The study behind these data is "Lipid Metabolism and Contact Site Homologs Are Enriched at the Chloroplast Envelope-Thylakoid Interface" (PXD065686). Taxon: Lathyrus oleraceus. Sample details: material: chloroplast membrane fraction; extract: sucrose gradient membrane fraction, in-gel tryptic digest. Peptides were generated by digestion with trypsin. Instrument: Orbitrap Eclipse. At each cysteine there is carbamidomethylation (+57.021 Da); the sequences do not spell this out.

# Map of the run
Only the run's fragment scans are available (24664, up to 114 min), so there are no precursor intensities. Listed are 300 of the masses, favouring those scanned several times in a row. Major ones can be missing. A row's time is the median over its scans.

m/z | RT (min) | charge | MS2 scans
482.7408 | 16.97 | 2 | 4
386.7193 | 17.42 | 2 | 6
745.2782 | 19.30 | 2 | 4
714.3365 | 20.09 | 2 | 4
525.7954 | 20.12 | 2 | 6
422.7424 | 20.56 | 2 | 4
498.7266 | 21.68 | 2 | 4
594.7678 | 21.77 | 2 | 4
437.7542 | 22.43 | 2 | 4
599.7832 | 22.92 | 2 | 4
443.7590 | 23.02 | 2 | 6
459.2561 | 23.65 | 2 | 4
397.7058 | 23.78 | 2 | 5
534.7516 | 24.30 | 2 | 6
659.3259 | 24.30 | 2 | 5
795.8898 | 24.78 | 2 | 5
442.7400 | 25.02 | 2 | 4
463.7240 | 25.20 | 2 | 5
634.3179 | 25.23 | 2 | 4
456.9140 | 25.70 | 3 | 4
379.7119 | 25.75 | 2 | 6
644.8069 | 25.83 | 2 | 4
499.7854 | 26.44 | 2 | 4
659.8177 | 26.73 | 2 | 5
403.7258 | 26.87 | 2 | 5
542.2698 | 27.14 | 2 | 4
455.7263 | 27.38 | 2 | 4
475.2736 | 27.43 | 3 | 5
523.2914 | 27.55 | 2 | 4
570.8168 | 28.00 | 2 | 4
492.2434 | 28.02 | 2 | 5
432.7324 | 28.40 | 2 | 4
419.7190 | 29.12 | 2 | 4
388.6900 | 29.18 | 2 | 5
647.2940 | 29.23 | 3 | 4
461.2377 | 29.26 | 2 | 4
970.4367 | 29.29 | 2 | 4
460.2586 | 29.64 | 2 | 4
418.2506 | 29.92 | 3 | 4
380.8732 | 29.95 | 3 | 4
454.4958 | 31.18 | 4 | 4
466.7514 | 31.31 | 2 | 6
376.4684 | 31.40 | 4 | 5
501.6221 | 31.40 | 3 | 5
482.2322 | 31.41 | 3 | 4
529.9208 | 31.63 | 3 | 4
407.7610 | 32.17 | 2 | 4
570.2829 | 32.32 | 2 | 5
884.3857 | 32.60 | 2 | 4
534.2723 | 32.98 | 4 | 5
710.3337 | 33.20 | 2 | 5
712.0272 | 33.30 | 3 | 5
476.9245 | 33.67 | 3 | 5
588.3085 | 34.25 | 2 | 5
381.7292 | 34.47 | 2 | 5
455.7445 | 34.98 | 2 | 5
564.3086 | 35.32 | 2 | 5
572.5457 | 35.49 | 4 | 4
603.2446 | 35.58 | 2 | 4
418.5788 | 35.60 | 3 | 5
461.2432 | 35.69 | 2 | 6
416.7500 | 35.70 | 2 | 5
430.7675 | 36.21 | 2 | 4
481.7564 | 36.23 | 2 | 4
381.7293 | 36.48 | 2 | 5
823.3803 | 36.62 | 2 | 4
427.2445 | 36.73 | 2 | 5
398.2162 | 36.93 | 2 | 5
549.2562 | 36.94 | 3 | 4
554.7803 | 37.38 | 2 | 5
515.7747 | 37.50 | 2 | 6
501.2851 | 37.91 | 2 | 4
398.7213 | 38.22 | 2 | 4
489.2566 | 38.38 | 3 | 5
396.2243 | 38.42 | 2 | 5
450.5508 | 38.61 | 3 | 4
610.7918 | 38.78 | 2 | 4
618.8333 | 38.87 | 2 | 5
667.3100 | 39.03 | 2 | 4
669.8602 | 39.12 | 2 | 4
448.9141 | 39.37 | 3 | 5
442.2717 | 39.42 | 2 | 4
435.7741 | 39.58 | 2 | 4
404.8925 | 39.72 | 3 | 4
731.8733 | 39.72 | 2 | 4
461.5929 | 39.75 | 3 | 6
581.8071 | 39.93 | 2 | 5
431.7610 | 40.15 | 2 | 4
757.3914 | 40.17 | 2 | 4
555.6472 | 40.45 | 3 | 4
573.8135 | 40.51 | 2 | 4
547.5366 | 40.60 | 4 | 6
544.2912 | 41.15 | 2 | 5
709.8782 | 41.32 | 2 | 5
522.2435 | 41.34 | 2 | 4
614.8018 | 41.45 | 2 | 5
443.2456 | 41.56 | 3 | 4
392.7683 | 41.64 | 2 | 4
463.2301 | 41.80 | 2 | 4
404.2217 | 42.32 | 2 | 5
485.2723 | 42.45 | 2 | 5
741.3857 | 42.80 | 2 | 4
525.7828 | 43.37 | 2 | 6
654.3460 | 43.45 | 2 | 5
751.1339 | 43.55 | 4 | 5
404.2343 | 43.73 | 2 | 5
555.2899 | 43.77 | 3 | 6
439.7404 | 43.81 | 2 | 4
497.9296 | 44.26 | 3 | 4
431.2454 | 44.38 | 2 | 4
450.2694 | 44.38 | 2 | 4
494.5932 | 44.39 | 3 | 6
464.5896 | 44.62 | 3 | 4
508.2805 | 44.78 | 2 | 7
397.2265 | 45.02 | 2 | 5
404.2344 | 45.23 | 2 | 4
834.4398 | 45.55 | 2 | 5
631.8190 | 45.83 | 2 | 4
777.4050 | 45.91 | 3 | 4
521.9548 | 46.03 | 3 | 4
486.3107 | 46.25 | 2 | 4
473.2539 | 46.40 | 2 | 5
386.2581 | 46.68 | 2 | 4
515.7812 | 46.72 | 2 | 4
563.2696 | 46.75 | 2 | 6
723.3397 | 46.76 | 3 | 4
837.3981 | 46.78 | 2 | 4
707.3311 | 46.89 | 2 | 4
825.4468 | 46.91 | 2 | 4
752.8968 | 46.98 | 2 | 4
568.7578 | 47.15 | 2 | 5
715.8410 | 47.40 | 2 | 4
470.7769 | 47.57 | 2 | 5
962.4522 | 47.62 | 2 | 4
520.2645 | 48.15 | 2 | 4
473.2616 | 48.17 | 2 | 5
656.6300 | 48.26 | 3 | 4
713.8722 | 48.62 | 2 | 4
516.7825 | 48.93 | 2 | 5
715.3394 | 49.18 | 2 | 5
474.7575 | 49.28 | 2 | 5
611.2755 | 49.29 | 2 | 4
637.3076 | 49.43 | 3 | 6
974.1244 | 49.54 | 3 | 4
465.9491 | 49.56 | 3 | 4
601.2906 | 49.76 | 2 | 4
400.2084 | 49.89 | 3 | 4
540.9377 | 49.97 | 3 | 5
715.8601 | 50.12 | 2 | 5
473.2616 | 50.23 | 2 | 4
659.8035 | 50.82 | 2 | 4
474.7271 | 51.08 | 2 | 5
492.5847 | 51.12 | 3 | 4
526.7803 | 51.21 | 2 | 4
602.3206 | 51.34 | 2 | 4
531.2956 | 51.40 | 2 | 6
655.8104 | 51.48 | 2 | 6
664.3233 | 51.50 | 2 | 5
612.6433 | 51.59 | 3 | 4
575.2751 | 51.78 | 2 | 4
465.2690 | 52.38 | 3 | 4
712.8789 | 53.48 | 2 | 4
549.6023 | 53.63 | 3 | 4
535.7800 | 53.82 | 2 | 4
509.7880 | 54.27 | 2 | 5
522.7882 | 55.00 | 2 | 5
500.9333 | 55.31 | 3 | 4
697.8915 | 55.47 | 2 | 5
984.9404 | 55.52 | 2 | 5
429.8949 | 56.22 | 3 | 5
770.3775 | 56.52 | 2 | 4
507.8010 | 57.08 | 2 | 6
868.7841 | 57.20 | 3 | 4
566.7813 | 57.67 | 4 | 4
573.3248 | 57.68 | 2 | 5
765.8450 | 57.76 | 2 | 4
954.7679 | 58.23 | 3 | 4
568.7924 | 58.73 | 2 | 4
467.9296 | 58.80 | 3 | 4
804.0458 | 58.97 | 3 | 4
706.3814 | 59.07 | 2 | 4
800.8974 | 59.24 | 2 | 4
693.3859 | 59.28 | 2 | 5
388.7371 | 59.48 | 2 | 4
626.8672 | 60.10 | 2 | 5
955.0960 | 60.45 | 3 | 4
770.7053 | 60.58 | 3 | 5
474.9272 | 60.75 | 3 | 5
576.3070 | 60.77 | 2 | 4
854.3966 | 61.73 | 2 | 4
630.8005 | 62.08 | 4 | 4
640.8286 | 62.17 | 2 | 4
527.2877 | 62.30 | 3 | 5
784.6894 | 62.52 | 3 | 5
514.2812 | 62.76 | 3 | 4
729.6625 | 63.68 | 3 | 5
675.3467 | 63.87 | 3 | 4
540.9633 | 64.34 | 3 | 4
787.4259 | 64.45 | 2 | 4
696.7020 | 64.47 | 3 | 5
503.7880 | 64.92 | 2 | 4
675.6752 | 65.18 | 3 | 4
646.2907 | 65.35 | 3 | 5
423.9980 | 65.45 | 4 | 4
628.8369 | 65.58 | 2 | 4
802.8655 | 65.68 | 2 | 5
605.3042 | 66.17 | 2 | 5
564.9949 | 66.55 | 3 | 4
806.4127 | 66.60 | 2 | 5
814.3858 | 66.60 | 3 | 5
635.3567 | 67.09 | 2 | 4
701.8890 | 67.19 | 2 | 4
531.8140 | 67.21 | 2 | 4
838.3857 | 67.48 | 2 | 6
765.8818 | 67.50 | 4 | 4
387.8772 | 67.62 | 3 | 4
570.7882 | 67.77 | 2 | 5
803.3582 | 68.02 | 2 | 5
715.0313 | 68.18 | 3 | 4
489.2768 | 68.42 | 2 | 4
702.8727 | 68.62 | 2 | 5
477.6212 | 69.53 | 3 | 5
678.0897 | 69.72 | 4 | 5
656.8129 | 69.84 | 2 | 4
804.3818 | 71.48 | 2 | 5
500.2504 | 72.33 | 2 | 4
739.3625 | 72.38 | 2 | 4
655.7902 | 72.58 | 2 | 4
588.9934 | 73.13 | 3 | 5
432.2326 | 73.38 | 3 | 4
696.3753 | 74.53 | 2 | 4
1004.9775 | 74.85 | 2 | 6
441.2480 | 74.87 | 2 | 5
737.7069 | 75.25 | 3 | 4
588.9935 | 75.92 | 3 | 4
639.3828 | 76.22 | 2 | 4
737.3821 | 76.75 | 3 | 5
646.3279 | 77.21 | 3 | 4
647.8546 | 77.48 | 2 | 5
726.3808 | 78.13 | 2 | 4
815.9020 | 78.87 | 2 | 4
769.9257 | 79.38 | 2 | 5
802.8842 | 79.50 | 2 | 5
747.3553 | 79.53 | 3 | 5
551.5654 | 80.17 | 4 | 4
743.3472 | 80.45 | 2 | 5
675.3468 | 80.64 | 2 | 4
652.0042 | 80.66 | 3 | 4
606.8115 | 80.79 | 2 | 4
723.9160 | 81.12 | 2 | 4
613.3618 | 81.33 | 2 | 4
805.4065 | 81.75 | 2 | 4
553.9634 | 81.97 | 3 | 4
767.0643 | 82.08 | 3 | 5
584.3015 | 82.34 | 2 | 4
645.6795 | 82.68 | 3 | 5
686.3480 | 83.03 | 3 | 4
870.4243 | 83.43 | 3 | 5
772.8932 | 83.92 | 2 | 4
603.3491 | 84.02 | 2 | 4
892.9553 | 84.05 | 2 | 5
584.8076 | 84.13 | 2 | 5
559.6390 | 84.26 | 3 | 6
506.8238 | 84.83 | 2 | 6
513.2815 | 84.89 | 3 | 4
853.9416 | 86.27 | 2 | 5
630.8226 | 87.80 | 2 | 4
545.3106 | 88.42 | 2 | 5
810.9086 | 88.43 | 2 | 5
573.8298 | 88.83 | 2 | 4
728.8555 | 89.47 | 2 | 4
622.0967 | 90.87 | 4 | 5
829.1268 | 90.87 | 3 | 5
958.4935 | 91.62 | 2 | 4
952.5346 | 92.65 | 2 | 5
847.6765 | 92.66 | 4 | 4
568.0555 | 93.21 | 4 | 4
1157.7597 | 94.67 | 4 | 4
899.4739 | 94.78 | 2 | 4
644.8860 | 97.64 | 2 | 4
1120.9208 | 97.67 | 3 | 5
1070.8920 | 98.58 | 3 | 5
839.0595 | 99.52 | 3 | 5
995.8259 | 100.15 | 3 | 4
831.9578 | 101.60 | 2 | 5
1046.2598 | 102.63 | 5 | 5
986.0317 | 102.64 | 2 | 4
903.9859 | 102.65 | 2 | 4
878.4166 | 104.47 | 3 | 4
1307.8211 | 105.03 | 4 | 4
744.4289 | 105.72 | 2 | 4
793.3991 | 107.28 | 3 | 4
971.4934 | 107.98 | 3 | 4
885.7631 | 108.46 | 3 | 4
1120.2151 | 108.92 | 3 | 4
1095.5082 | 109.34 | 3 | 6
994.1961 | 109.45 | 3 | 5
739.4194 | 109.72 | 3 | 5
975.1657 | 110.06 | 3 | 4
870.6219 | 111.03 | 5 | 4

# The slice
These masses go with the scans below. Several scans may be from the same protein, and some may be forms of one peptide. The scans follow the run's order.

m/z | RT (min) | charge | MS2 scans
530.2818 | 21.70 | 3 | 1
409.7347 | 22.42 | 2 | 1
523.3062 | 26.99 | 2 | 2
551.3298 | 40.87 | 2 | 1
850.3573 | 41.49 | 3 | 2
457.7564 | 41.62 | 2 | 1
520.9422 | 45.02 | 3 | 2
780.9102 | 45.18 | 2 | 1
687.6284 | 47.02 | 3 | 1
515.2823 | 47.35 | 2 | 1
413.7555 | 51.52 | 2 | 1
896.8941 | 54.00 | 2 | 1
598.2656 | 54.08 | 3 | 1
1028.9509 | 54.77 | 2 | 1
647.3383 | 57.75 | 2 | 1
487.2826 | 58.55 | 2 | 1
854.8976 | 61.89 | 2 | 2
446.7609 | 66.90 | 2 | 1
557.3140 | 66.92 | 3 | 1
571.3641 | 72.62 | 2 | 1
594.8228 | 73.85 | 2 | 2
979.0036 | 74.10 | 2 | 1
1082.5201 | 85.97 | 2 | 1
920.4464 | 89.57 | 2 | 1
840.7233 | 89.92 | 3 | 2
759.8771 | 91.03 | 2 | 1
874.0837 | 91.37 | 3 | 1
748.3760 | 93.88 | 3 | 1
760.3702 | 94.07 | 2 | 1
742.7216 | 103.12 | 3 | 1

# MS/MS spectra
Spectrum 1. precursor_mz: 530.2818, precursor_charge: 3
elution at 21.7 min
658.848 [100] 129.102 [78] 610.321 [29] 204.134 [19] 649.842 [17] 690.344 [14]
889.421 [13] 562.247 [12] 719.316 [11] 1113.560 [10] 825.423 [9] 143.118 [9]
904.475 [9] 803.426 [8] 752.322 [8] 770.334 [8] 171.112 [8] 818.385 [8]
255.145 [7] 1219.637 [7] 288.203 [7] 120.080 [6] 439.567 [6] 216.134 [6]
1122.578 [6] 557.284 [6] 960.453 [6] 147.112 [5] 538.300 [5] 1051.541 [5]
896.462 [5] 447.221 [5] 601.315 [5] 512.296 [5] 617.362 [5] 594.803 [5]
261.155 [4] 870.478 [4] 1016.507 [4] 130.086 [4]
Top hit: GSKPPAFTLKDQDGK (prob. 0.99)
Source protein: Peroxiredoxin Q, chloroplastic (KIW84_040684, A0A9D5AKE0)
Fragment matches: 120.080 [immonium F], 129.102 [y1-H2O], 130.086 [y1-NH3], 147.112 [y1], 204.134 [y2], 216.134 [int. SK], 255.145 [b3-H2O], 439.567 [y12+++], 447.221 [y4], 538.300 [b6], 562.247 [y5], 601.315 [y11-H2O++], 610.321 [y11++], 649.842 [y12-H2O++], 658.848 [y12++], 690.344 [y6], 803.426 [y7], 904.475 [y8], 1051.541 [y9], 1122.578 [y10], 1219.637 [y11]

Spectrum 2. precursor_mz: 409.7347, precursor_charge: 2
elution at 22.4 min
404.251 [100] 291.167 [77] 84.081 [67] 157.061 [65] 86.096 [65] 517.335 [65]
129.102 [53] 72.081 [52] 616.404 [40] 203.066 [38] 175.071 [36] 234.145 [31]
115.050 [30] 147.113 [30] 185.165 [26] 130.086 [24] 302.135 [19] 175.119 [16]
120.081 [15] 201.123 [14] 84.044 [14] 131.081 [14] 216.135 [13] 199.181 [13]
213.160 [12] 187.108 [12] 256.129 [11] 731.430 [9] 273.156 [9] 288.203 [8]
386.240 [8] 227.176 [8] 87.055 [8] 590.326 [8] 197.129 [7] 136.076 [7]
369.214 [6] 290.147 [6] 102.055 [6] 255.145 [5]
Top hit: SDVILGSK (prob. 0.99)
Source protein: Dolichyl-diphosphooligosaccharide--protein glycosyltransferase 48 kDa subunit (KIW84_074332, A0A9D4VS27)
Fragment matches: 72.081 [immonium V], 84.081 [immonium K-NH3], 86.096 [immonium L/I], 129.102 [y1-H2O], 130.086 [y1-NH3], 147.113 [y1], 175.071 [a2], 185.165 [int. VI-CO], 199.181 [int. IL-CO], 203.066 [b2], 213.160 [int. VI], 216.135 [y2-H2O], 227.176 [int. IL], 234.145 [y2], 273.156 [y3-H2O], 291.167 [y3], 302.135 [b3], 386.240 [y4-H2O], 404.251 [y4], 517.335 [y5], 616.404 [y6], 731.430 [y7]

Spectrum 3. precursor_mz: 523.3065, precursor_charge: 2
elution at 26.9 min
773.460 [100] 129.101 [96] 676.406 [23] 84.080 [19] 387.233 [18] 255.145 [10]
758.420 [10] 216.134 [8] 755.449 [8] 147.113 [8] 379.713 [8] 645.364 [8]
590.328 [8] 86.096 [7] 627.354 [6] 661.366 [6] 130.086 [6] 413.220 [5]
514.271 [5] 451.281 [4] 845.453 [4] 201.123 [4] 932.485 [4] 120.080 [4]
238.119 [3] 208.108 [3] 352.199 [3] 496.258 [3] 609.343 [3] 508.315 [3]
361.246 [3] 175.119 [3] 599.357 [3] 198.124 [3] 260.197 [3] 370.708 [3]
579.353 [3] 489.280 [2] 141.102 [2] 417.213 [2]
Compared with scan 1, this peptide measures about 543.23 Da lighter. Shared peaks include that scan's y1. Shifted by that mass: that scan's y7 to 260.197 (y2 here), y8 to 361.246 (y3 here), y9 to 508.315 (y4 here), y10 to 579.353 (y5 here), y11 to 676.406 (y6 here).
Top hit: GSKPPAFTLK (prob. 0.99)
Source protein: Peroxiredoxin Q, chloroplastic (KIW84_040684, A0A9D5AKE0)
Fragment matches: 84.080 [immonium K-NH3], 86.096 [immonium L/I], 120.080 [immonium F], 129.101 [y1-H2O], 130.086 [y1-NH3], 147.113 [y1], 198.124 [int. SK-H2O], 216.134 [int. SK], 255.145 [b3-H2O], 260.197 [y2], 352.199 [b4-H2O], 361.246 [y3], 387.233 [y7++], 413.220 [int. PPAF], 417.213 [int. PAFT], 451.281 [y8++], 508.315 [y4], 514.271 [int. PPAFT], 579.353 [y5], 627.354 [int. PPAFTL], 676.406 [y6], 755.449 [y7-H2O], 773.460 [y7]

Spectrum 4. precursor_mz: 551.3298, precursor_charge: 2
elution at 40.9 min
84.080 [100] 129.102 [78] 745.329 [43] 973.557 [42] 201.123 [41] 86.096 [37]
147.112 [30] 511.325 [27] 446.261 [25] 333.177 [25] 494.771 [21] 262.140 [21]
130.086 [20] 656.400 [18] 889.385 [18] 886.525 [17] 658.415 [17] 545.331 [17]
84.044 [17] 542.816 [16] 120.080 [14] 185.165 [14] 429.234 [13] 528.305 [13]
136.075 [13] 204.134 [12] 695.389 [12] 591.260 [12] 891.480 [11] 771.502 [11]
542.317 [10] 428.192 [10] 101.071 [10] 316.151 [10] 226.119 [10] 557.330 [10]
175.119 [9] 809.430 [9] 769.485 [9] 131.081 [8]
Top hit: KSDLLVIADK (prob. 0.99)
Source protein: Plastid transcriptionally active 6 (KIW84_052575, A0A9D5AFF5)
Fragment matches: 84.080 [immonium K-NH3], 86.096 [immonium L/I], 129.102 [y1-H2O], 130.086 [y1-NH3], 147.112 [y1], 262.140 [y2], 316.151 [y3-NH3], 333.177 [y3], 429.234 [y4-NH3], 446.261 [y4], 528.305 [y5-NH3], 542.816 [p-NH3++], 545.331 [y5], 557.330 [b5], 656.400 [b6], 658.415 [y6], 769.485 [b7], 771.502 [y7], 886.525 [y8], 973.557 [y9]

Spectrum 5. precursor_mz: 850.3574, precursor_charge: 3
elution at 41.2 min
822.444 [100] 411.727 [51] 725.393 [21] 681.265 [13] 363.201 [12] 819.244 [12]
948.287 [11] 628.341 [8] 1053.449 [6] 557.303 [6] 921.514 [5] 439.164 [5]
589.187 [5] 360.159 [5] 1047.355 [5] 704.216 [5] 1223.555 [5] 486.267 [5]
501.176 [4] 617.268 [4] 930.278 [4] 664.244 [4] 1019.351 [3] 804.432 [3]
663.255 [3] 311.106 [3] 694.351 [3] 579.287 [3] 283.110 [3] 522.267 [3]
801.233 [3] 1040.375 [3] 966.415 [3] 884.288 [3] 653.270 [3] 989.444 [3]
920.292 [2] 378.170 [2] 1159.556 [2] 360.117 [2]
Top hit: M[Oxidation]YQGGGAPDM[Oxidation]GGDDDEVPPAAGGAGPK (prob. 0.90)
Source protein: Heat shock cognate 70 kDa protein 2 (KIW84_035581, A0A9D4Y1I9)
Fragment matches: 283.110 [a2], 311.106 [b2], 363.201 [y9++], 411.727 [y10++], 439.164 [b3], 486.267 [y6], 557.303 [y7], 589.187 [int. PDM[Oxidation]GGD], 617.268 [b7-CH4SO], 628.341 [y8], 653.270 [a7], 663.255 [b7-H2O], 664.244 [b7-NH3], 681.265 [b7], 725.393 [y9], 822.444 [y10], 921.514 [y11], 1040.375 [b10]

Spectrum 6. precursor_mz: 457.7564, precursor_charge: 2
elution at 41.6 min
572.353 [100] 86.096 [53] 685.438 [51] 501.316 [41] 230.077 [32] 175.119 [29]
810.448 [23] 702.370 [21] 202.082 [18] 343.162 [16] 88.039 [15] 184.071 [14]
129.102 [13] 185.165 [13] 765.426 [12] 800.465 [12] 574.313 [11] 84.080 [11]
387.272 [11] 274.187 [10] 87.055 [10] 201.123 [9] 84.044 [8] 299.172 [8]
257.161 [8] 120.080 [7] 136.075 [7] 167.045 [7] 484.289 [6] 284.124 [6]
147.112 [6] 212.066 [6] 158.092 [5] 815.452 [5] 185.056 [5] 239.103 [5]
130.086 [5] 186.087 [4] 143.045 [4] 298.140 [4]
Top hit: NDLANIVR (prob. 0.99)
Source protein: AMP-activated protein kinase glycogen-binding domain-containing protein (KIW84_062022, A0A9D4W5Z8)
Fragment matches: 86.096 [immonium L/I], 87.055 [a1], 88.039 [immonium D], 158.092 [y1-NH3], 175.119 [y1], 186.087 [int. AN], 202.082 [a2], 212.066 [b2-H2O], 230.077 [b2], 257.161 [y2-NH3], 274.187 [y2], 299.172 [int. LAN], 343.162 [b3], 387.272 [y3], 484.289 [y4-NH3], 501.316 [y4], 572.353 [y5], 685.438 [y6], 800.465 [y7]

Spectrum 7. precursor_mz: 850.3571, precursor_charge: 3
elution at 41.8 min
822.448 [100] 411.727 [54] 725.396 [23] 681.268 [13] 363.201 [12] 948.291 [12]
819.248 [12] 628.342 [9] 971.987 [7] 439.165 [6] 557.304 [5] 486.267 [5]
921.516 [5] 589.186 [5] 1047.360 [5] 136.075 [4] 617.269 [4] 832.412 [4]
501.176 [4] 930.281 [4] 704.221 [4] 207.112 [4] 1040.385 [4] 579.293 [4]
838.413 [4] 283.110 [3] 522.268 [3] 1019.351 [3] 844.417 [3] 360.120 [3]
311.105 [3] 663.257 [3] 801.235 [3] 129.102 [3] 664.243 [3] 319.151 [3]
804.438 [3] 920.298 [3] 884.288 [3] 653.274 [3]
Same precursor as scan 5. Shared peaks include scan 5's y6, y7, y8, y9, y9++, y10, y10++ and y11.
Top hit: M[Oxidation]YQGGGAPDM[Oxidation]GGDDDEVPPAAGGAGPK (prob. 0.90)
Source protein: Heat shock cognate 70 kDa protein 2 (KIW84_035581, A0A9D4Y1I9)
Fragment matches: 129.102 [y1-H2O], 136.075 [immonium Y], 283.110 [a2], 311.105 [b2], 360.120 [int. PDM[Oxidation]], 363.201 [y9++], 411.727 [y10++], 439.165 [b3], 486.267 [y6], 557.304 [y7], 617.269 [b7-CH4SO], 628.342 [y8], 653.274 [a7], 663.257 [b7-H2O], 664.243 [b7-NH3], 681.268 [b7], 725.396 [y9], 822.448 [y10], 921.516 [y11], 1040.385 [b10]

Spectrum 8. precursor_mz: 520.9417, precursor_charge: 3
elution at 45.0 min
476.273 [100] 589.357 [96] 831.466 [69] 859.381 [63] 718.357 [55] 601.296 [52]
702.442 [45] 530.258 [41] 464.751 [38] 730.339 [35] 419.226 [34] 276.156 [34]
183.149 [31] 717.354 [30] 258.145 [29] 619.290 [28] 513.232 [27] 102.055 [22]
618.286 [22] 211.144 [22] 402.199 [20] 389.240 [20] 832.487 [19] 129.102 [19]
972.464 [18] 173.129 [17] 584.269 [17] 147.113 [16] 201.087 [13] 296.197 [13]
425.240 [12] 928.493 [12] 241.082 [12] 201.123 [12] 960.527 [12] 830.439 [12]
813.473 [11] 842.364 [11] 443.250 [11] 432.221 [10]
Top hit: KSDAQAEEIISIEK (prob. 0.99)
Source protein: Small ribosomal subunit protein bS20c (KIW84_044232, A0A9D5AVR1)
Fragment matches: 102.055 [immonium E], 129.102 [y1-H2O], 147.113 [y1], 173.129 [int. IS-CO], 201.087 [int. AE], 201.123 [int. IS], 258.145 [y2-H2O], 276.156 [y2], 389.240 [y3], 402.199 [b4], 443.250 [int. EIIS], 476.273 [y4], 513.232 [b5-NH3], 530.258 [b5], 584.269 [b6-NH3], 589.357 [y5], 601.296 [b6], 702.442 [y6], 730.339 [b7], 813.473 [y7-H2O], 859.381 [b8], 960.527 [y8], 972.464 [b9]
Probable co-eluting peptide: LPIVADAADR, 2+, precursor 520.79. Ions: 211.144 [b2], 432.221 [y4], 618.286 [y6], 717.354 [y7], 830.439 [y8]

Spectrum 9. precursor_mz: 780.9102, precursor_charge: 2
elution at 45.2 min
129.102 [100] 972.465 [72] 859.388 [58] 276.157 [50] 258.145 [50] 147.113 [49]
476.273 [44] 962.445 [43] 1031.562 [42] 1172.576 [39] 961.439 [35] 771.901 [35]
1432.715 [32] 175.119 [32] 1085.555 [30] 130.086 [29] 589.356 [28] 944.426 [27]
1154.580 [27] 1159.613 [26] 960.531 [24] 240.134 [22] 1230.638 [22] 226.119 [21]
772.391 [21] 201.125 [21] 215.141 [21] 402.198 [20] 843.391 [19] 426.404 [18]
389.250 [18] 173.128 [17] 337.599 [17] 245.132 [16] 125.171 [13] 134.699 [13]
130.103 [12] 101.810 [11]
Same neutral mass as scan 8, at another charge and at about the same time. The peaks in common include scan 8's b4, b8, b9, y1, y2, y4, y5 and y8.
Top hit: KSDAQAEEIISIEK (prob. 0.99)
Source protein: Small ribosomal subunit protein bS20c (KIW84_044232, A0A9D5AVR1)
Fragment matches: 129.102 [y1-H2O], 130.086 [y1-NH3], 147.113 [y1], 173.128 [int. IS-CO], 201.125 [int. IS], 258.145 [y2-H2O], 276.157 [y2], 402.198 [b4], 476.273 [y4], 589.356 [y5], 771.901 [p-H2O++], 772.391 [p-NH3++], 859.388 [b8], 960.531 [y8], 972.465 [b9], 1031.562 [y9], 1085.555 [b10], 1154.580 [b11-H2O], 1159.613 [y10], 1172.576 [b11], 1230.638 [y11], 1432.715 [y13]

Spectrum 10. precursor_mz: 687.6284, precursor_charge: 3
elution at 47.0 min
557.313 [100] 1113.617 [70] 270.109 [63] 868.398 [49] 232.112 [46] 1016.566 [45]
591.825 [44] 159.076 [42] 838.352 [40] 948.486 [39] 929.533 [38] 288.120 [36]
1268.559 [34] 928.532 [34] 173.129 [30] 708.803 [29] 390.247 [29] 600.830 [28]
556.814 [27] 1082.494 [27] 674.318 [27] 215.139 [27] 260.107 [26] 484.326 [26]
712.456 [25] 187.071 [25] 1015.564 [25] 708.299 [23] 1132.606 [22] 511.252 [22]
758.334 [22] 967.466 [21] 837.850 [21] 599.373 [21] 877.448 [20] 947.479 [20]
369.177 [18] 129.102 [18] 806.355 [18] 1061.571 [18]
Top hit: DATVCVM[Oxidation]GEDVGHYGGSYK (prob. 0.99)
Source protein: pyruvate dehydrogenase (acetyl-transferring) (KIW84_072048, A0A9D4VME0)
Fragment matches: 129.102 [y1-H2O], 159.076 [a2], 187.071 [b2], 270.109 [b3-H2O], 288.120 [b3], 369.177 [b4-H2O], 511.252 [y5], 674.318 [y6], 708.299 [y13++], 708.803 [y13++ isotope], 837.850 [y15++], 838.352 [y15++ isotope], 868.398 [y8], 967.466 [y9], 1082.494 [y10], 1268.559 [y12]

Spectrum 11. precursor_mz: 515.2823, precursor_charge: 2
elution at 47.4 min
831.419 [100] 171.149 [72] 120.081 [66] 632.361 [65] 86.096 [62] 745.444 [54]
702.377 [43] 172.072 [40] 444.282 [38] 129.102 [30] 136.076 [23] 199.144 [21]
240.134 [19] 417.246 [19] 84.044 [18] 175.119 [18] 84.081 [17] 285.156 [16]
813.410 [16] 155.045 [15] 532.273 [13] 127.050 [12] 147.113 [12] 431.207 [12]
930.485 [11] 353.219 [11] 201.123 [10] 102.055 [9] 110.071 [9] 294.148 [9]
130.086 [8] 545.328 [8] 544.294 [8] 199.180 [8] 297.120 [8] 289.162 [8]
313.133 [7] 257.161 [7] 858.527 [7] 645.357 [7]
Top hit: VVEGLDLER (prob. 0.99)
Source protein: Lipocalin/cytosolic fatty-acid binding domain-containing protein (KIW84_010542, A0A9D4YKB6)
Fragment matches: 84.044 [immonium E-H2O], 86.096 [immonium L/I], 102.055 [immonium E], 171.149 [a2], 175.119 [y1], 199.144 [b2], 417.246 [y3], 532.273 [y4], 645.357 [y5], 702.377 [y6], 813.410 [y7-H2O], 831.419 [y7], 930.485 [y8]

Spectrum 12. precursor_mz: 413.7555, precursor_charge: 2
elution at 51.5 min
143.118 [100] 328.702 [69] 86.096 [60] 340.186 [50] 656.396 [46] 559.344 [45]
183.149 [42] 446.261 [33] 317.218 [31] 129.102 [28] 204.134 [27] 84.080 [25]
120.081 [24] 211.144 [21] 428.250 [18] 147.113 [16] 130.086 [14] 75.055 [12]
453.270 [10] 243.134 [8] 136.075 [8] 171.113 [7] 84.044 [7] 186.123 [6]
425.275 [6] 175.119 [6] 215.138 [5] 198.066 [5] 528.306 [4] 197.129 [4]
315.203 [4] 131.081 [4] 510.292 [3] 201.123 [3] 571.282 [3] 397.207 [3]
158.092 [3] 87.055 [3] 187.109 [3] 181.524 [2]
Top hit: GIPLEIGK (prob. 0.99)
Source protein: 1-deoxy-D-xylulose-5-phosphate synthase (KIW84_041058, A0A9D4X742)
Fragment matches: 84.044 [immonium E-H2O], 84.080 [immonium K-NH3], 86.096 [immonium L/I], 129.102 [y1-H2O], 130.086 [y1-NH3], 143.118 [a2], 147.113 [y1], 171.113 [b2], 183.149 [int. IP-CO], 186.123 [y2-H2O], 187.109 [y2-NH3], 204.134 [y2], 211.144 [int. IP], 215.138 [int. LE-CO], 243.134 [int. LE], 317.218 [y3], 328.702 [y6++], 340.186 [int. PLE], 428.250 [y4-H2O], 446.261 [y4], 453.270 [int. IPLE], 510.292 [b5], 559.344 [y5], 656.396 [y6]

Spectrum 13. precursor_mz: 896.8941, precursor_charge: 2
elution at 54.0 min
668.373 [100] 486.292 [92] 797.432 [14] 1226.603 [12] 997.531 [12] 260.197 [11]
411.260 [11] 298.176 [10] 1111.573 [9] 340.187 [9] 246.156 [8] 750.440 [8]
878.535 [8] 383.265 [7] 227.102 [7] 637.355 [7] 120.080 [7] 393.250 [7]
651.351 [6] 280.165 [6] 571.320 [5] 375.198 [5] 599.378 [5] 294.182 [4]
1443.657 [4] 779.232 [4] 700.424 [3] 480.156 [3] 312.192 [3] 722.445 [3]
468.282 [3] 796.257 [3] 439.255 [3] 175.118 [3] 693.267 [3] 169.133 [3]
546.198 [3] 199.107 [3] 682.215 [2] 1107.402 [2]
Top hit: SDFGCDNVTEPPVEAR (prob. 0.99)
Source protein: Plastid transcriptionally active 6 (KIW84_052575, A0A9D5AFF5)
Fragment matches: 120.080 [immonium F], 175.118 [y1], 199.107 [int. EP-CO], 227.102 [int. EP], 246.156 [y2], 294.182 [int. PPV], 375.198 [y3], 480.156 [int. DFGC], 571.320 [y5], 651.351 [y6-NH3], 668.373 [y6], 682.215 [b6], 779.232 [b7-NH3], 796.257 [b7], 997.531 [y9], 1107.402 [b10-H2O], 1111.573 [y10], 1226.603 [y11], 1443.657 [y13]

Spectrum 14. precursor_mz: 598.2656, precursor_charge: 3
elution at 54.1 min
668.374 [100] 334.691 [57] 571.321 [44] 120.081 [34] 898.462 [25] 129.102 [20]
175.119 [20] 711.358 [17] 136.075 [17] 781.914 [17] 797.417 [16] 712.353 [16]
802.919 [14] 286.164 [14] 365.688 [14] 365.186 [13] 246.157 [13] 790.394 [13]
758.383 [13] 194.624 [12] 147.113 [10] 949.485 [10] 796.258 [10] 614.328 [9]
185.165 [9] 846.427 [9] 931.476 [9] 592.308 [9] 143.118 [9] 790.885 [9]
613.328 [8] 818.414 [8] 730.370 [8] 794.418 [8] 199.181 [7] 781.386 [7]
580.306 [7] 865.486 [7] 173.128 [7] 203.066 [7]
The same neutral mass as scan 13, in a different charge state and at about the same time. The peaks in common include that scan's b7, y1, y2, y5 and y6.
Top hit: SDFGCDNVTEPPVEAR (prob. 0.99)
Source protein: Plastid transcriptionally active 6 (KIW84_052575, A0A9D5AFF5)
Fragment matches: 120.081 [immonium F], 175.119 [y1], 203.066 [b2], 246.157 [y2], 286.164 [y5++], 334.691 [y6++], 571.321 [y5], 668.374 [y6], 796.258 [b7], 797.417 [y7], 898.462 [y8]

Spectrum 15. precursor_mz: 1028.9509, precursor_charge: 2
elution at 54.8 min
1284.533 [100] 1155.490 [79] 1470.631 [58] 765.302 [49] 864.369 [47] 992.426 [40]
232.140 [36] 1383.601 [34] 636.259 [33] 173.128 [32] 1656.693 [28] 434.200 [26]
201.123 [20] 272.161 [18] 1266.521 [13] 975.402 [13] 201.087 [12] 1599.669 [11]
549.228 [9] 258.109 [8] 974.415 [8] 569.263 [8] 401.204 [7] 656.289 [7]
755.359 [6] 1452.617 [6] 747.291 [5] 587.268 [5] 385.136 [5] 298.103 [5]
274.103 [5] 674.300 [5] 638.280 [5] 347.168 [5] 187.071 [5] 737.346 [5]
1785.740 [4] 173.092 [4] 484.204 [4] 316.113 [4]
Top hit: SLAEGESVEYQVESDSDGR (prob. 0.99)
Source protein: Uncharacterized protein (KIW84_073946, A0A9D4VQJ5)
Fragment matches: 173.092 [int. AE-CO], 173.128 [a2], 187.071 [int. EG], 201.087 [int. AE], 201.123 [b2], 232.140 [y2], 258.109 [int. AEG], 272.161 [b3], 274.103 [int. GES], 298.103 [int. EGE-H2O], 316.113 [int. EGE], 347.168 [y3], 401.204 [b4], 434.200 [y4], 549.228 [y5], 587.268 [b6], 636.259 [y6], 656.289 [b7-H2O], 674.300 [b7], 747.291 [y7-H2O], 755.359 [b8-H2O], 765.302 [y7], 864.369 [y8], 974.415 [y9-H2O], 975.402 [y9-NH3], 992.426 [y9], 1155.490 [y10], 1266.521 [y11-H2O], 1284.533 [y11], 1383.601 [y12], 1452.617 [y13-H2O], 1470.631 [y13], 1599.669 [y14], 1656.693 [y15], 1785.740 [y16]

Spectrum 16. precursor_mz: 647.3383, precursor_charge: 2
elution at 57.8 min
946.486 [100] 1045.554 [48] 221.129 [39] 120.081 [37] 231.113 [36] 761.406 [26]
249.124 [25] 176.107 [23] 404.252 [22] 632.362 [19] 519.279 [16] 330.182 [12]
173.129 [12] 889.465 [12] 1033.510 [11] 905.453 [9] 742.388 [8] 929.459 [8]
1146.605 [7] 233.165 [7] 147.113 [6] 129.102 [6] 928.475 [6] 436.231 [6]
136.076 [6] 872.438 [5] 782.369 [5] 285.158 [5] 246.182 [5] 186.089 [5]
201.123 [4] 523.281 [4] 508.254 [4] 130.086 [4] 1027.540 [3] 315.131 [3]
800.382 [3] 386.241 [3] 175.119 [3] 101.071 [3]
Top hit: unknown

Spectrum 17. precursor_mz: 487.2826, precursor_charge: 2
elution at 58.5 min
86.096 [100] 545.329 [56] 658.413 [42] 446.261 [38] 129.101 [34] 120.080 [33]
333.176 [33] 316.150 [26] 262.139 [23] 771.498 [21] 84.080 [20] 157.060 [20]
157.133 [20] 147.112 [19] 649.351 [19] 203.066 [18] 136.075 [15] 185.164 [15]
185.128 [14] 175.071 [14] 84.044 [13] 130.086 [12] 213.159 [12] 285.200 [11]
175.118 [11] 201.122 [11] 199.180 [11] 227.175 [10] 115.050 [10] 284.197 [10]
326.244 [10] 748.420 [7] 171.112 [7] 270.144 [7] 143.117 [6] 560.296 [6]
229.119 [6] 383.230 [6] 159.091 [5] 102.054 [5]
Relative to scan 4, this peptide measures about 128.09 Da lighter. Recurring here: that scan's y1, y2, y3, y4, y5, y6 and y7.
Top hit: SDLLVIADK (prob. 0.99)
Source protein: Plastid transcriptionally active 6 (KIW84_052575, A0A9D5AFF5)
Fragment matches: 84.080 [immonium K-NH3], 86.096 [immonium L/I], 129.101 [y1-H2O], 130.086 [y1-NH3], 147.112 [y1], 157.133 [int. IA-CO], 175.071 [a2], 185.128 [int. IA], 185.164 [int. LV-CO], 199.180 [int. LL-CO], 201.122 [int. DL-CO], 203.066 [b2], 213.159 [int. LV], 227.175 [int. LL], 229.119 [int. DL], 262.139 [y2], 284.197 [int. VIA], 316.150 [b3], 326.244 [int. LLV], 333.176 [y3], 446.261 [y4], 545.329 [y5], 658.413 [y6], 771.498 [y7]

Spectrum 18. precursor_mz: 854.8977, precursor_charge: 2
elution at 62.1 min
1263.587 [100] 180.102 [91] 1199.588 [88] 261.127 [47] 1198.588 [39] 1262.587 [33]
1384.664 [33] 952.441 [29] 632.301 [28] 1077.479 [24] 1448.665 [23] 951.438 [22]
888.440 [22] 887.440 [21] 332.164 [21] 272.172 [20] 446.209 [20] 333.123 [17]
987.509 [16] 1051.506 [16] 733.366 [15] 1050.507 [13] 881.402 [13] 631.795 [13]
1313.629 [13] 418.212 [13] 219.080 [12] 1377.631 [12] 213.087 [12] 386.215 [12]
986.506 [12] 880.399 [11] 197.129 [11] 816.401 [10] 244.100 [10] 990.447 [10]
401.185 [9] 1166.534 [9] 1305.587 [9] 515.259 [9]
Top hit: no peptide assigned

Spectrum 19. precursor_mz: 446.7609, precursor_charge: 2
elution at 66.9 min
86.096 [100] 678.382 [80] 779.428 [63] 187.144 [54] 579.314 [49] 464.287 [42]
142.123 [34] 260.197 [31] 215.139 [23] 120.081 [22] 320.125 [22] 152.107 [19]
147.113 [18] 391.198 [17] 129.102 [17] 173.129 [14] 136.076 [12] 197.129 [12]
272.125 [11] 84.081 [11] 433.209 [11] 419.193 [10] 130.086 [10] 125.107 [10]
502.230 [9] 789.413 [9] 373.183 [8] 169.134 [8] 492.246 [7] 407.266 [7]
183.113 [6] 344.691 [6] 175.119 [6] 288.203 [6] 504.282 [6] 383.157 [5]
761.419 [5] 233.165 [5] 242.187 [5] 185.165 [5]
Top hit: ISDLGFLK (prob. 0.98)
Source protein: Uncharacterized protein (KIW84_042398, A0A9D4XFH6)
Fragment matches: 84.081 [immonium K-NH3], 86.096 [immonium L/I], 120.081 [immonium F], 129.102 [y1-H2O], 130.086 [y1-NH3], 147.113 [y1], 173.129 [a2], 183.113 [b2-H2O], 242.187 [y2-H2O], 260.197 [y2], 407.266 [y3], 433.209 [int. DLGF], 464.287 [y4], 761.419 [y7-H2O], 779.428 [y7]

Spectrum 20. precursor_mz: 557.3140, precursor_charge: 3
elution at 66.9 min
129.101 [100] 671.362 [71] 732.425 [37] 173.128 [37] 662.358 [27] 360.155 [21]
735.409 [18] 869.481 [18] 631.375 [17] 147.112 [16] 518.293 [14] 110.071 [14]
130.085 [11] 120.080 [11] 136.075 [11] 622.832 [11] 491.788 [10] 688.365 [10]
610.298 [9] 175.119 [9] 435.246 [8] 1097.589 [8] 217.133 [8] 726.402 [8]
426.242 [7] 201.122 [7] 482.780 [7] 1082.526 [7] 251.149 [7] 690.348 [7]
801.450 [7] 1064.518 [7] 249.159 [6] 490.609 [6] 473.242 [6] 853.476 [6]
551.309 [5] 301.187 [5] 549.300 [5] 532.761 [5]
Top hit: SLKPFDLHTIGNSIK (prob. 0.99)
Source protein: pyruvate dehydrogenase (acetyl-transferring) (KIW84_072048, A0A9D4VME0)
Fragment matches: 110.071 [immonium H], 120.080 [immonium F], 129.101 [y1-H2O], 130.085 [y1-NH3], 147.112 [y1], 173.128 [a2], 201.122 [b2], 251.149 [int. LH], 360.155 [int. PFD], 426.242 [y8-H2O++], 435.246 [y8++], 473.242 [int. PFDL], 482.780 [y9-H2O++], 490.609 [y13+++], 491.788 [y9++], 518.293 [y5], 549.300 [y10++], 551.309 [p-H2O+++], 610.298 [int. PFDLH], 622.832 [y11++], 631.375 [y6], 662.358 [b12++], 671.362 [y12++], 688.365 [b6], 726.402 [y13-H2O++], 732.425 [y7], 735.409 [y13++], 801.450 [b7], 869.481 [y8], 1097.589 [y10]

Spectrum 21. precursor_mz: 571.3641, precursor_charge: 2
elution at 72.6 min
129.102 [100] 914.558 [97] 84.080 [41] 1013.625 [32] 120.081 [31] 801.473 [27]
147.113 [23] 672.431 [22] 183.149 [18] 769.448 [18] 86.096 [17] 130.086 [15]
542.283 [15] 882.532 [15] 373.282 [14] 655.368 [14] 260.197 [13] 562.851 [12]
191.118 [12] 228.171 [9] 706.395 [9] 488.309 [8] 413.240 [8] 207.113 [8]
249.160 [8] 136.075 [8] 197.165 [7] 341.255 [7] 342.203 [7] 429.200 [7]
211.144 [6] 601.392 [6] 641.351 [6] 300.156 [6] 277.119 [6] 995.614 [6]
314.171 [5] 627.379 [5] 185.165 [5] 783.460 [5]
Top hit: KVLEALDLLK (prob. 0.99)
Source protein: Small ribosomal subunit protein bS20c (KIW84_044232, A0A9D5AVR1)
Fragment matches: 84.080 [immonium K-NH3], 86.096 [immonium L/I], 129.102 [y1-H2O], 130.086 [y1-NH3], 147.113 [y1], 211.144 [b2-NH3], 228.171 [b2], 260.197 [y2], 300.156 [int. ALD], 314.171 [int. LEA], 341.255 [b3], 342.203 [int. VLE], 373.282 [y3], 413.240 [int. VLEA], 429.200 [int. EALD], 488.309 [y4], 562.851 [p-NH3++], 601.392 [y5], 672.431 [y6], 769.448 [b7], 783.460 [y7-H2O], 801.473 [y7], 882.532 [b8], 914.558 [y8], 995.614 [b9], 1013.625 [y9]

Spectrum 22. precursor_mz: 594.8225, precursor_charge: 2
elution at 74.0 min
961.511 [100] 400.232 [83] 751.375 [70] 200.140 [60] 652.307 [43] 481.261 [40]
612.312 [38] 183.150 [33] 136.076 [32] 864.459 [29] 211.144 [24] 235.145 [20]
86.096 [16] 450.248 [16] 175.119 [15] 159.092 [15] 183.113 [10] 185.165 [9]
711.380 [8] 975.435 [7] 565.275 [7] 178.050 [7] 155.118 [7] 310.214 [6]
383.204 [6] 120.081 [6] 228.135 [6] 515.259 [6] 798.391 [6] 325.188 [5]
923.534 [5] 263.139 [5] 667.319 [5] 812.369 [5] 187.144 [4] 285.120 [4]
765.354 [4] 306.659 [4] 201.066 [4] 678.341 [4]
Top hit: NLPLVSDFQR (prob. 0.99)
Source protein: Cadmium-induced protein AS8 (KIW84_043287, A0A9D5ATT0)
Fragment matches: 86.096 [immonium L/I], 120.081 [immonium F], 175.119 [y1], 183.150 [int. LP-CO], 200.140 [a2], 211.144 [int. LP], 228.135 [b2], 310.214 [int. PLV], 325.188 [b3], 450.248 [y3], 481.261 [y8++], 565.275 [y4], 652.307 [y5], 751.375 [y6], 864.459 [y7], 961.511 [y8]

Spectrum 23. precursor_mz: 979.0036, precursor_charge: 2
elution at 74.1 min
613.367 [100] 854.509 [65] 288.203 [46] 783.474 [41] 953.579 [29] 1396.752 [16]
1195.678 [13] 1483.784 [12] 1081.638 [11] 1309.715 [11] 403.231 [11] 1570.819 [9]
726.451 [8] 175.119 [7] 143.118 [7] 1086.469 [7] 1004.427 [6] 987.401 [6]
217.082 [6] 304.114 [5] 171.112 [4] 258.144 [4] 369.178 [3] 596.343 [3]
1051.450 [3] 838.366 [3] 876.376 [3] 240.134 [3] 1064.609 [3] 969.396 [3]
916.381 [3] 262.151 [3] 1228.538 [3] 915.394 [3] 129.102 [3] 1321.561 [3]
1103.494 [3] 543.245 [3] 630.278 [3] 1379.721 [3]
Top hit: AVSESSSNNQVAGLPIDLR (prob. 0.99)
Source protein: Enoyl-[acyl-carrier-protein] reductase [NADH], chloroplastic (KIW84_034698, A0A9D4Y040)
Fragment matches: 143.118 [a2], 171.112 [b2], 175.119 [y1], 217.082 [int. SE], 240.134 [b3-H2O], 258.144 [b3], 288.203 [y2], 304.114 [int. SES], 369.178 [b4-H2O], 403.231 [y3], 543.245 [b6-H2O], 596.343 [y5-NH3], 613.367 [y5], 630.278 [b7-H2O], 726.451 [y6], 783.474 [y7], 854.509 [y8], 876.376 [b9], 953.579 [y9], 987.401 [b10-NH3], 1004.427 [b10], 1064.609 [y10-NH3], 1081.638 [y10], 1086.469 [b11-NH3], 1103.494 [b11], 1195.678 [y11], 1309.715 [y12], 1379.721 [y13-NH3], 1396.752 [y13], 1483.784 [y14], 1570.819 [y15]

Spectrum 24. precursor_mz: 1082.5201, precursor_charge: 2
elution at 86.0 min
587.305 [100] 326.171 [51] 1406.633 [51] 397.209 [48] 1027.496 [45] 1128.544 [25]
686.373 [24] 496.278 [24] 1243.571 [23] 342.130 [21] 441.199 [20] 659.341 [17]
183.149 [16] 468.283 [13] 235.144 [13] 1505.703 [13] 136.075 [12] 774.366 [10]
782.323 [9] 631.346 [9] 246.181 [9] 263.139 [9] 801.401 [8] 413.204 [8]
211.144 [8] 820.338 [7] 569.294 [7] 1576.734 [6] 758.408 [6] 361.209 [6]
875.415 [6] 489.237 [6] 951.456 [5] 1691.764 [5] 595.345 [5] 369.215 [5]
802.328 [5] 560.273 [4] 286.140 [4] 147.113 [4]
Top hit: VYPLDAVYDTPEDVPEDVK (prob. 0.99)
Source protein: Enoyl-[acyl-carrier-protein] reductase [NADH], chloroplastic (KIW84_034698, A0A9D4Y040)
Fragment matches: 136.075 [immonium Y], 147.113 [y1], 183.149 [int. PL-CO], 211.144 [int. PL], 235.144 [a2], 246.181 [y2], 263.139 [b2], 286.140 [int. DAV], 326.171 [int. PLD], 342.130 [int. PED], 361.209 [y3], 397.209 [int. PLDA], 441.199 [int. PEDV], 489.237 [int. YPLD], 496.278 [int. PLDAV], 569.294 [y5-H2O], 587.305 [y5], 631.346 [a6], 659.341 [b6], 686.373 [y6], 758.408 [b7], 801.401 [y7], 951.456 [y17++], 1027.496 [y9], 1128.544 [y10], 1243.571 [y11], 1406.633 [y12], 1505.703 [y13], 1576.734 [y14], 1691.764 [y15]

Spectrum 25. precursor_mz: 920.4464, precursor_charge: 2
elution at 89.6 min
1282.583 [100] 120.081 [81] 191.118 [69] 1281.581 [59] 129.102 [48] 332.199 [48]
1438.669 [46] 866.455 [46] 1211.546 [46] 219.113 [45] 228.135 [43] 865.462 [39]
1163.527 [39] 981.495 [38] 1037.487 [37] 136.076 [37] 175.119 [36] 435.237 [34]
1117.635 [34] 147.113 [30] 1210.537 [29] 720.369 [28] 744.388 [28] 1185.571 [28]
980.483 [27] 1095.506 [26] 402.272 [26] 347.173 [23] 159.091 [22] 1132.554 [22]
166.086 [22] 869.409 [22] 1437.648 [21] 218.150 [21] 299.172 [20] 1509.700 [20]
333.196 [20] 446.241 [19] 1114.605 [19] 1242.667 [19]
Top hit: AFIAGVADDN[Deamidated]GYGWAIAK (prob. 0.98)
Source protein: Enoyl-[acyl-carrier-protein] reductase [NADH], chloroplastic (KIW84_034698, A0A9D4Y040)
Fragment matches: 120.081 [immonium F], 129.102 [y1-H2O], 136.076 [immonium Y], 147.113 [y1], 159.091 [immonium W], 191.118 [a2], 218.150 [y2], 219.113 [b2], 228.135 [int. AGV], 299.172 [int. AGVA], 332.199 [b3], 402.272 [y4], 865.462 [y8], 980.483 [y9], 1095.506 [y10], 1210.537 [y11], 1281.581 [y12], 1437.648 [y14]

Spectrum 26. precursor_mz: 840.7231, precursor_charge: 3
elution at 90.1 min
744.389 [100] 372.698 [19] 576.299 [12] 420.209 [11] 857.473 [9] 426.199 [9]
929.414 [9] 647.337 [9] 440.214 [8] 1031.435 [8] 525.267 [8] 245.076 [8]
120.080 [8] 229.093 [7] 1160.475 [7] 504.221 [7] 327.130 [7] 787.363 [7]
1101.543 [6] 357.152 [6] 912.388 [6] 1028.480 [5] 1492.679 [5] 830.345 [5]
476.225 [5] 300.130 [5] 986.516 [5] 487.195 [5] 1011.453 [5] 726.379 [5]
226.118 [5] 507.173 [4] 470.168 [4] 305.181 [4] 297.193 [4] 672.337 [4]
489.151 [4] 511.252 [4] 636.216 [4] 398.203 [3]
Top hit: not identified

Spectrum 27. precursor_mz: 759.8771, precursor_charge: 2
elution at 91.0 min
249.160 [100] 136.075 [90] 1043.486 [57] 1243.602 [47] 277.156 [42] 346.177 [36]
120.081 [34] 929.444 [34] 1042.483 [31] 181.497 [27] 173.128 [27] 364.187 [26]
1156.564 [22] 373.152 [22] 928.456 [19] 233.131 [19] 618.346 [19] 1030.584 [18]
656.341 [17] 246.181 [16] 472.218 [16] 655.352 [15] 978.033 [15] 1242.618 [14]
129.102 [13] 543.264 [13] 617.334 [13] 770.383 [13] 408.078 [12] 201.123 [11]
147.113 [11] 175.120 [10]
Top hit: YLSINGTDFFDVK (prob. 0.99)
Source protein: Cadmium-induced protein AS8 (KIW84_043287, A0A9D5ATT0)
Fragment matches: 120.081 [immonium F], 129.102 [y1-H2O], 136.075 [immonium Y], 147.113 [y1], 173.128 [int. LS-CO], 201.123 [int. LS], 246.181 [y2], 249.160 [a2], 277.156 [b2], 346.177 [b3-H2O], 364.187 [b3], 655.352 [y5], 770.383 [y6], 928.456 [y8], 1042.483 [y9], 1242.618 [y11]

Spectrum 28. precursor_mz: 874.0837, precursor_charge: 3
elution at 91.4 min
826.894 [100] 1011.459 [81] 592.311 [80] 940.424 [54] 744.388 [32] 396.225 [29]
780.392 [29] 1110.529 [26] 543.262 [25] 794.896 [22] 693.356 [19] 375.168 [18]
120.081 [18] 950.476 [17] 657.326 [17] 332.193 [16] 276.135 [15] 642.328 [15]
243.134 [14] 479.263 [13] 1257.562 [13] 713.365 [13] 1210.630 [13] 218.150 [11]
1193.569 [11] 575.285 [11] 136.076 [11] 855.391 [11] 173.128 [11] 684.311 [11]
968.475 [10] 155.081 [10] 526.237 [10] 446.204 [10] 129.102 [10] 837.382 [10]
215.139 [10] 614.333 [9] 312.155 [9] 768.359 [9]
Top hit: LESYFQSIPGIQM[Oxidation]VACSTPYNAK (prob. 0.99)
Source protein: pyruvate dehydrogenase (acetyl-transferring) (KIW84_072048, A0A9D4VME0)
Fragment matches: 120.081 [immonium F], 129.102 [y1-H2O], 136.076 [immonium Y], 155.081 [int. PG], 215.139 [a2], 218.150 [y2], 243.134 [b2], 276.135 [int. FQ], 312.155 [b3-H2O], 332.193 [y3], 375.168 [int. QM[Oxidation]V], 396.225 [int. PGIQ], 446.204 [int. GIQM[Oxidation]], 543.262 [int. PGIQM[Oxidation]], 575.285 [y5-NH3], 592.311 [y5], 642.328 [int. PGIQM[Oxidation]V], 684.311 [y12-H2O++], 693.356 [y6], 768.359 [b6], 780.392 [y7], 794.896 [y15-CH4SO++], 826.894 [y15++], 837.382 [b7-H2O], 855.391 [b7], 940.424 [y8], 968.475 [b8], 1011.459 [y9], 1110.529 [y10], 1193.569 [y11-CH4SO], 1257.562 [y11]

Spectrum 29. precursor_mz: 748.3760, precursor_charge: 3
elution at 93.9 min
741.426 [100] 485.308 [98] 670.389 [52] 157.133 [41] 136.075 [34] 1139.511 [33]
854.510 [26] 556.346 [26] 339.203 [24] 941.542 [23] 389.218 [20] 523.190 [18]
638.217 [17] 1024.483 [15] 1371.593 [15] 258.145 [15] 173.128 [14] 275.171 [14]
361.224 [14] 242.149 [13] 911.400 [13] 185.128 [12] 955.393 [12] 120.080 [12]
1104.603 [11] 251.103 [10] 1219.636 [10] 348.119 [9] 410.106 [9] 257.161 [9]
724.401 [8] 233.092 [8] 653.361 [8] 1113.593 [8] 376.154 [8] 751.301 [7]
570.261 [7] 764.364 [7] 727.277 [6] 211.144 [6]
Top hit: AIGFIDM[Oxidation]M[Oxidation]IDYSIANAPLQK (prob. 0.99)
Source protein: a variant or close relative of Enoyl-[acyl-carrier-protein] reductase [NADH], chloroplastic (KIW84_034698, A0A9D4Y040)
Fragment matches: 120.080 [immonium F], 136.075 [immonium Y], 157.133 [a2], 185.128 [b2], 211.144 [int. PL], 233.092 [int. YS-H2O], 242.149 [b3], 251.103 [int. YS], 257.161 [y2-H2O], 258.145 [y2-NH3], 275.171 [y2], 339.203 [int. PLQ], 361.224 [a4], 376.154 [int. IDM[Oxidation]], 389.218 [b4], 410.106 [int. DM[Oxidation]M[Oxidation]], 485.308 [y4], 523.190 [int. IDM[Oxidation]M[Oxidation]], 556.346 [y5], 653.361 [y6-NH3], 670.389 [y6], 724.401 [y7-NH3], 741.426 [y7], 764.364 [b7], 854.510 [y8], 911.400 [b8], 941.542 [y9], 1024.483 [b9], 1104.603 [y10], 1139.511 [b10], 1219.636 [y11], 1371.593 [b12-H2O]

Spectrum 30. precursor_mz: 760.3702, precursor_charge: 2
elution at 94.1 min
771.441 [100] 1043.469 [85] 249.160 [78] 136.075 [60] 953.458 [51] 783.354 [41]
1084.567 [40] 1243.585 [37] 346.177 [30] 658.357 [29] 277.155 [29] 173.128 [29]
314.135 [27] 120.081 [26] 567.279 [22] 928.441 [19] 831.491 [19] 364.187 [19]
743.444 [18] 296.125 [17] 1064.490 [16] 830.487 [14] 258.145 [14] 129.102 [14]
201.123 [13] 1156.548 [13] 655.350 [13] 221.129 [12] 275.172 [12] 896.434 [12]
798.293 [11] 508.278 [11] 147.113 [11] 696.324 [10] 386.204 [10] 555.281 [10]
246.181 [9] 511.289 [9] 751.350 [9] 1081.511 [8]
Against scan 27, this peptide measures about 0.99 Da heavier. Shared peaks include scan 27's b2, b3, y1, y2, y5 and y8. Shifted by that mass: that scan's y9 to 1043.469, y11 to 1243.585.
Top hit: YLSIN[Deamidated]GTDFFDVK (prob. 0.99)
Source protein: Cadmium-induced protein AS8 (KIW84_043287, A0A9D5ATT0)
Fragment matches: 120.081 [immonium F], 129.102 [y1-H2O], 136.075 [immonium Y], 147.113 [y1], 173.128 [int. LS-CO], 201.123 [int. LS], 246.181 [y2], 249.160 [a2], 277.155 [b2], 346.177 [b3-H2O], 364.187 [b3], 508.278 [y4], 655.350 [y5], 928.441 [y8], 1043.469 [y9], 1156.548 [y10], 1243.585 [y11]

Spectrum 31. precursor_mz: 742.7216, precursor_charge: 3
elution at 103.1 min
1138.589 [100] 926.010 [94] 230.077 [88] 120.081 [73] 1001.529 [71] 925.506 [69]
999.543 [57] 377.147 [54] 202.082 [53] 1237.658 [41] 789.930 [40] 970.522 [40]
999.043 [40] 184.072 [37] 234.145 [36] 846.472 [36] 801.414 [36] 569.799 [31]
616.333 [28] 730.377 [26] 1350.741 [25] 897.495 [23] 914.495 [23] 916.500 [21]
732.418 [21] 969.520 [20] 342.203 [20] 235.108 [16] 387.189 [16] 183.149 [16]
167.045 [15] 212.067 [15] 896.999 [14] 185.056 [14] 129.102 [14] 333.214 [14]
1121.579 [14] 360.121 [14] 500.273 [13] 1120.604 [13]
Top hit: NDFGTIDILVHSLANGPEVSK (prob. 0.99)
Source protein: Enoyl-[acyl-carrier-protein] reductase [NADH], chloroplastic (KIW84_034698, A0A9D4Y040)
Fragment matches: 120.081 [immonium F], 129.102 [y1-H2O], 202.082 [a2], 212.067 [b2-H2O], 230.077 [b2], 234.145 [y2], 333.214 [y3], 342.203 [int. IDI], 360.121 [b3-NH3], 377.147 [b3], 387.189 [int. GTID], 569.799 [y11++], 616.333 [y6], 730.377 [y7], 732.418 [y14++], 789.930 [y15++], 801.414 [y8], 846.472 [y16++], 896.999 [y17++], 897.495 [y17++ isotope], 914.495 [y9], 916.500 [y18-H2O++], 925.506 [y18++], 926.010 [y18++ isotope], 999.043 [y19++], 999.543 [y19++ isotope], 1001.529 [y10], 1138.589 [y11], 1237.658 [y12], 1350.741 [y13]

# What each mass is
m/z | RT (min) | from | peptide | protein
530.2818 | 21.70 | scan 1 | GSKPPAFTLKDQDGK | Peroxiredoxin Q, chloroplastic (A0A9D5AKE0)
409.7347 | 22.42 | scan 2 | SDVILGSK | Dolichyl-diphosphooligosaccharide--protein glycosyltransferase 48 kDa subunit (A0A9D4VS27)
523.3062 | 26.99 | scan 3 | GSKPPAFTLK | Peroxiredoxin Q, chloroplastic (A0A9D5AKE0)
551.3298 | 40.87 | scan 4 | KSDLLVIADK | Plastid transcriptionally active 6 (A0A9D5AFF5)
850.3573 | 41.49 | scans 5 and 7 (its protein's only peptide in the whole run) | M[Oxidation]YQGGGAPDM[Oxidation]GGDDDEVPPAAGGAGPK | Heat shock cognate 70 kDa protein 2 (A0A9D4Y1I9) (rests on one peptide)
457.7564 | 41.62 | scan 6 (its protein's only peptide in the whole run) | NDLANIVR | AMP-activated protein kinase glycogen-binding domain-containing protein (A0A9D4W5Z8) (rests on one peptide)
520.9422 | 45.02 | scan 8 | KSDAQAEEIISIEK | Small ribosomal subunit protein bS20c (A0A9D5AVR1)
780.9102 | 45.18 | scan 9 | KSDAQAEEIISIEK | Small ribosomal subunit protein bS20c (A0A9D5AVR1)
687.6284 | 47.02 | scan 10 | DATVCVM[Oxidation]GEDVGHYGGSYK | pyruvate dehydrogenase (acetyl-transferring) (A0A9D4VME0)
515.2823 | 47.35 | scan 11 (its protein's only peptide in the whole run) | VVEGLDLER | Lipocalin/cytosolic fatty-acid binding domain-containing protein (A0A9D4YKB6) (rests on one peptide)
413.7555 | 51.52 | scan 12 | GIPLEIGK | 1-deoxy-D-xylulose-5-phosphate synthase (A0A9D4X742)
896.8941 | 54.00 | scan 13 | SDFGCDNVTEPPVEAR | Plastid transcriptionally active 6 (A0A9D5AFF5)
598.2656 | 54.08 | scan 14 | SDFGCDNVTEPPVEAR | Plastid transcriptionally active 6 (A0A9D5AFF5)
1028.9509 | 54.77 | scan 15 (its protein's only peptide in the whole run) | SLAEGESVEYQVESDSDGR | Uncharacterized protein (A0A9D4VQJ5) (rests on one peptide)
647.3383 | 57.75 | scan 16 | no label | -
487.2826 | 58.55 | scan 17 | SDLLVIADK | Plastid transcriptionally active 6 (A0A9D5AFF5)
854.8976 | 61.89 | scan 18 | no label | -
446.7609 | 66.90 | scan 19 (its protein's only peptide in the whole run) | ISDLGFLK | Uncharacterized protein (A0A9D4XFH6) (rests on one peptide)
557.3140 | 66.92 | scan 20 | SLKPFDLHTIGNSIK | pyruvate dehydrogenase (acetyl-transferring) (A0A9D4VME0)
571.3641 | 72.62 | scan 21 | KVLEALDLLK | Small ribosomal subunit protein bS20c (A0A9D5AVR1)
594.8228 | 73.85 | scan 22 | NLPLVSDFQR | Cadmium-induced protein AS8 (A0A9D5ATT0)
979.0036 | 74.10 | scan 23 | AVSESSSNNQVAGLPIDLR | Enoyl-[acyl-carrier-protein] reductase [NADH], chloroplastic (A0A9D4Y040)
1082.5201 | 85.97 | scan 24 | VYPLDAVYDTPEDVPEDVK | Enoyl-[acyl-carrier-protein] reductase [NADH], chloroplastic (A0A9D4Y040)
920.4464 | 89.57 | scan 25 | AFIAGVADDN[Deamidated]GYGWAIAK | Enoyl-[acyl-carrier-protein] reductase [NADH], chloroplastic (A0A9D4Y040)
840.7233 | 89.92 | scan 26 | no label | -
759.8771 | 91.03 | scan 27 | YLSINGTDFFDVK | Cadmium-induced protein AS8 (A0A9D5ATT0)
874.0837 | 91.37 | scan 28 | LESYFQSIPGIQM[Oxidation]VACSTPYNAK | pyruvate dehydrogenase (acetyl-transferring) (A0A9D4VME0)
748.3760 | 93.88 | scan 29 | AIGFIDM[Oxidation]M[Oxidation]IDYSIANAPLQK | a variant or close relative of Enoyl-[acyl-carrier-protein] reductase [NADH], chloroplastic (A0A9D4Y040)
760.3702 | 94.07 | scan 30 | YLSIN[Deamidated]GTDFFDVK | Cadmium-induced protein AS8 (A0A9D5ATT0)
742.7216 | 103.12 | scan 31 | NDFGTIDILVHSLANGPEVSK | Enoyl-[acyl-carrier-protein] reductase [NADH], chloroplastic (A0A9D4Y040)

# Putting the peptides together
- Scans 1 and 3: 2 peptides of Peroxiredoxin Q, chloroplastic (KIW84_040684, A0A9D5AKE0). These scans cover residues 79-93 of its 223 residues.
- Scans 4, 13, 14 and 17: 3 peptides of Plastid transcriptionally active 6 (KIW84_052575, A0A9D5AFF5). These scans cover residues 184-199 and 264-273 of its 320 residues.
- Scans 8, 9 and 21: 2 peptides of Small ribosomal subunit protein bS20c (KIW84_044232, A0A9D5AVR1). These scans cover residues 98-107 and 109-122 of its 174 residues.
- Scans 10, 20 and 28: 3 peptides of pyruvate dehydrogenase (acetyl-transferring) (KIW84_072048, A0A9D4VME0). These scans cover residues 104-122, 216-238 and 320-334 of its 407 residues.
- Scans 22, 27 and 30: 2 peptides of Cadmium-induced protein AS8 (KIW84_043287, A0A9D5ATT0). These scans cover residues 107-116 and 129-141 of its 169 residues.
- Scans 23, 24, 25, 29 and 31: 5 peptides of Enoyl-[acyl-carrier-protein] reductase [NADH], chloroplastic (KIW84_034698, A0A9D4Y040) or of its close relatives.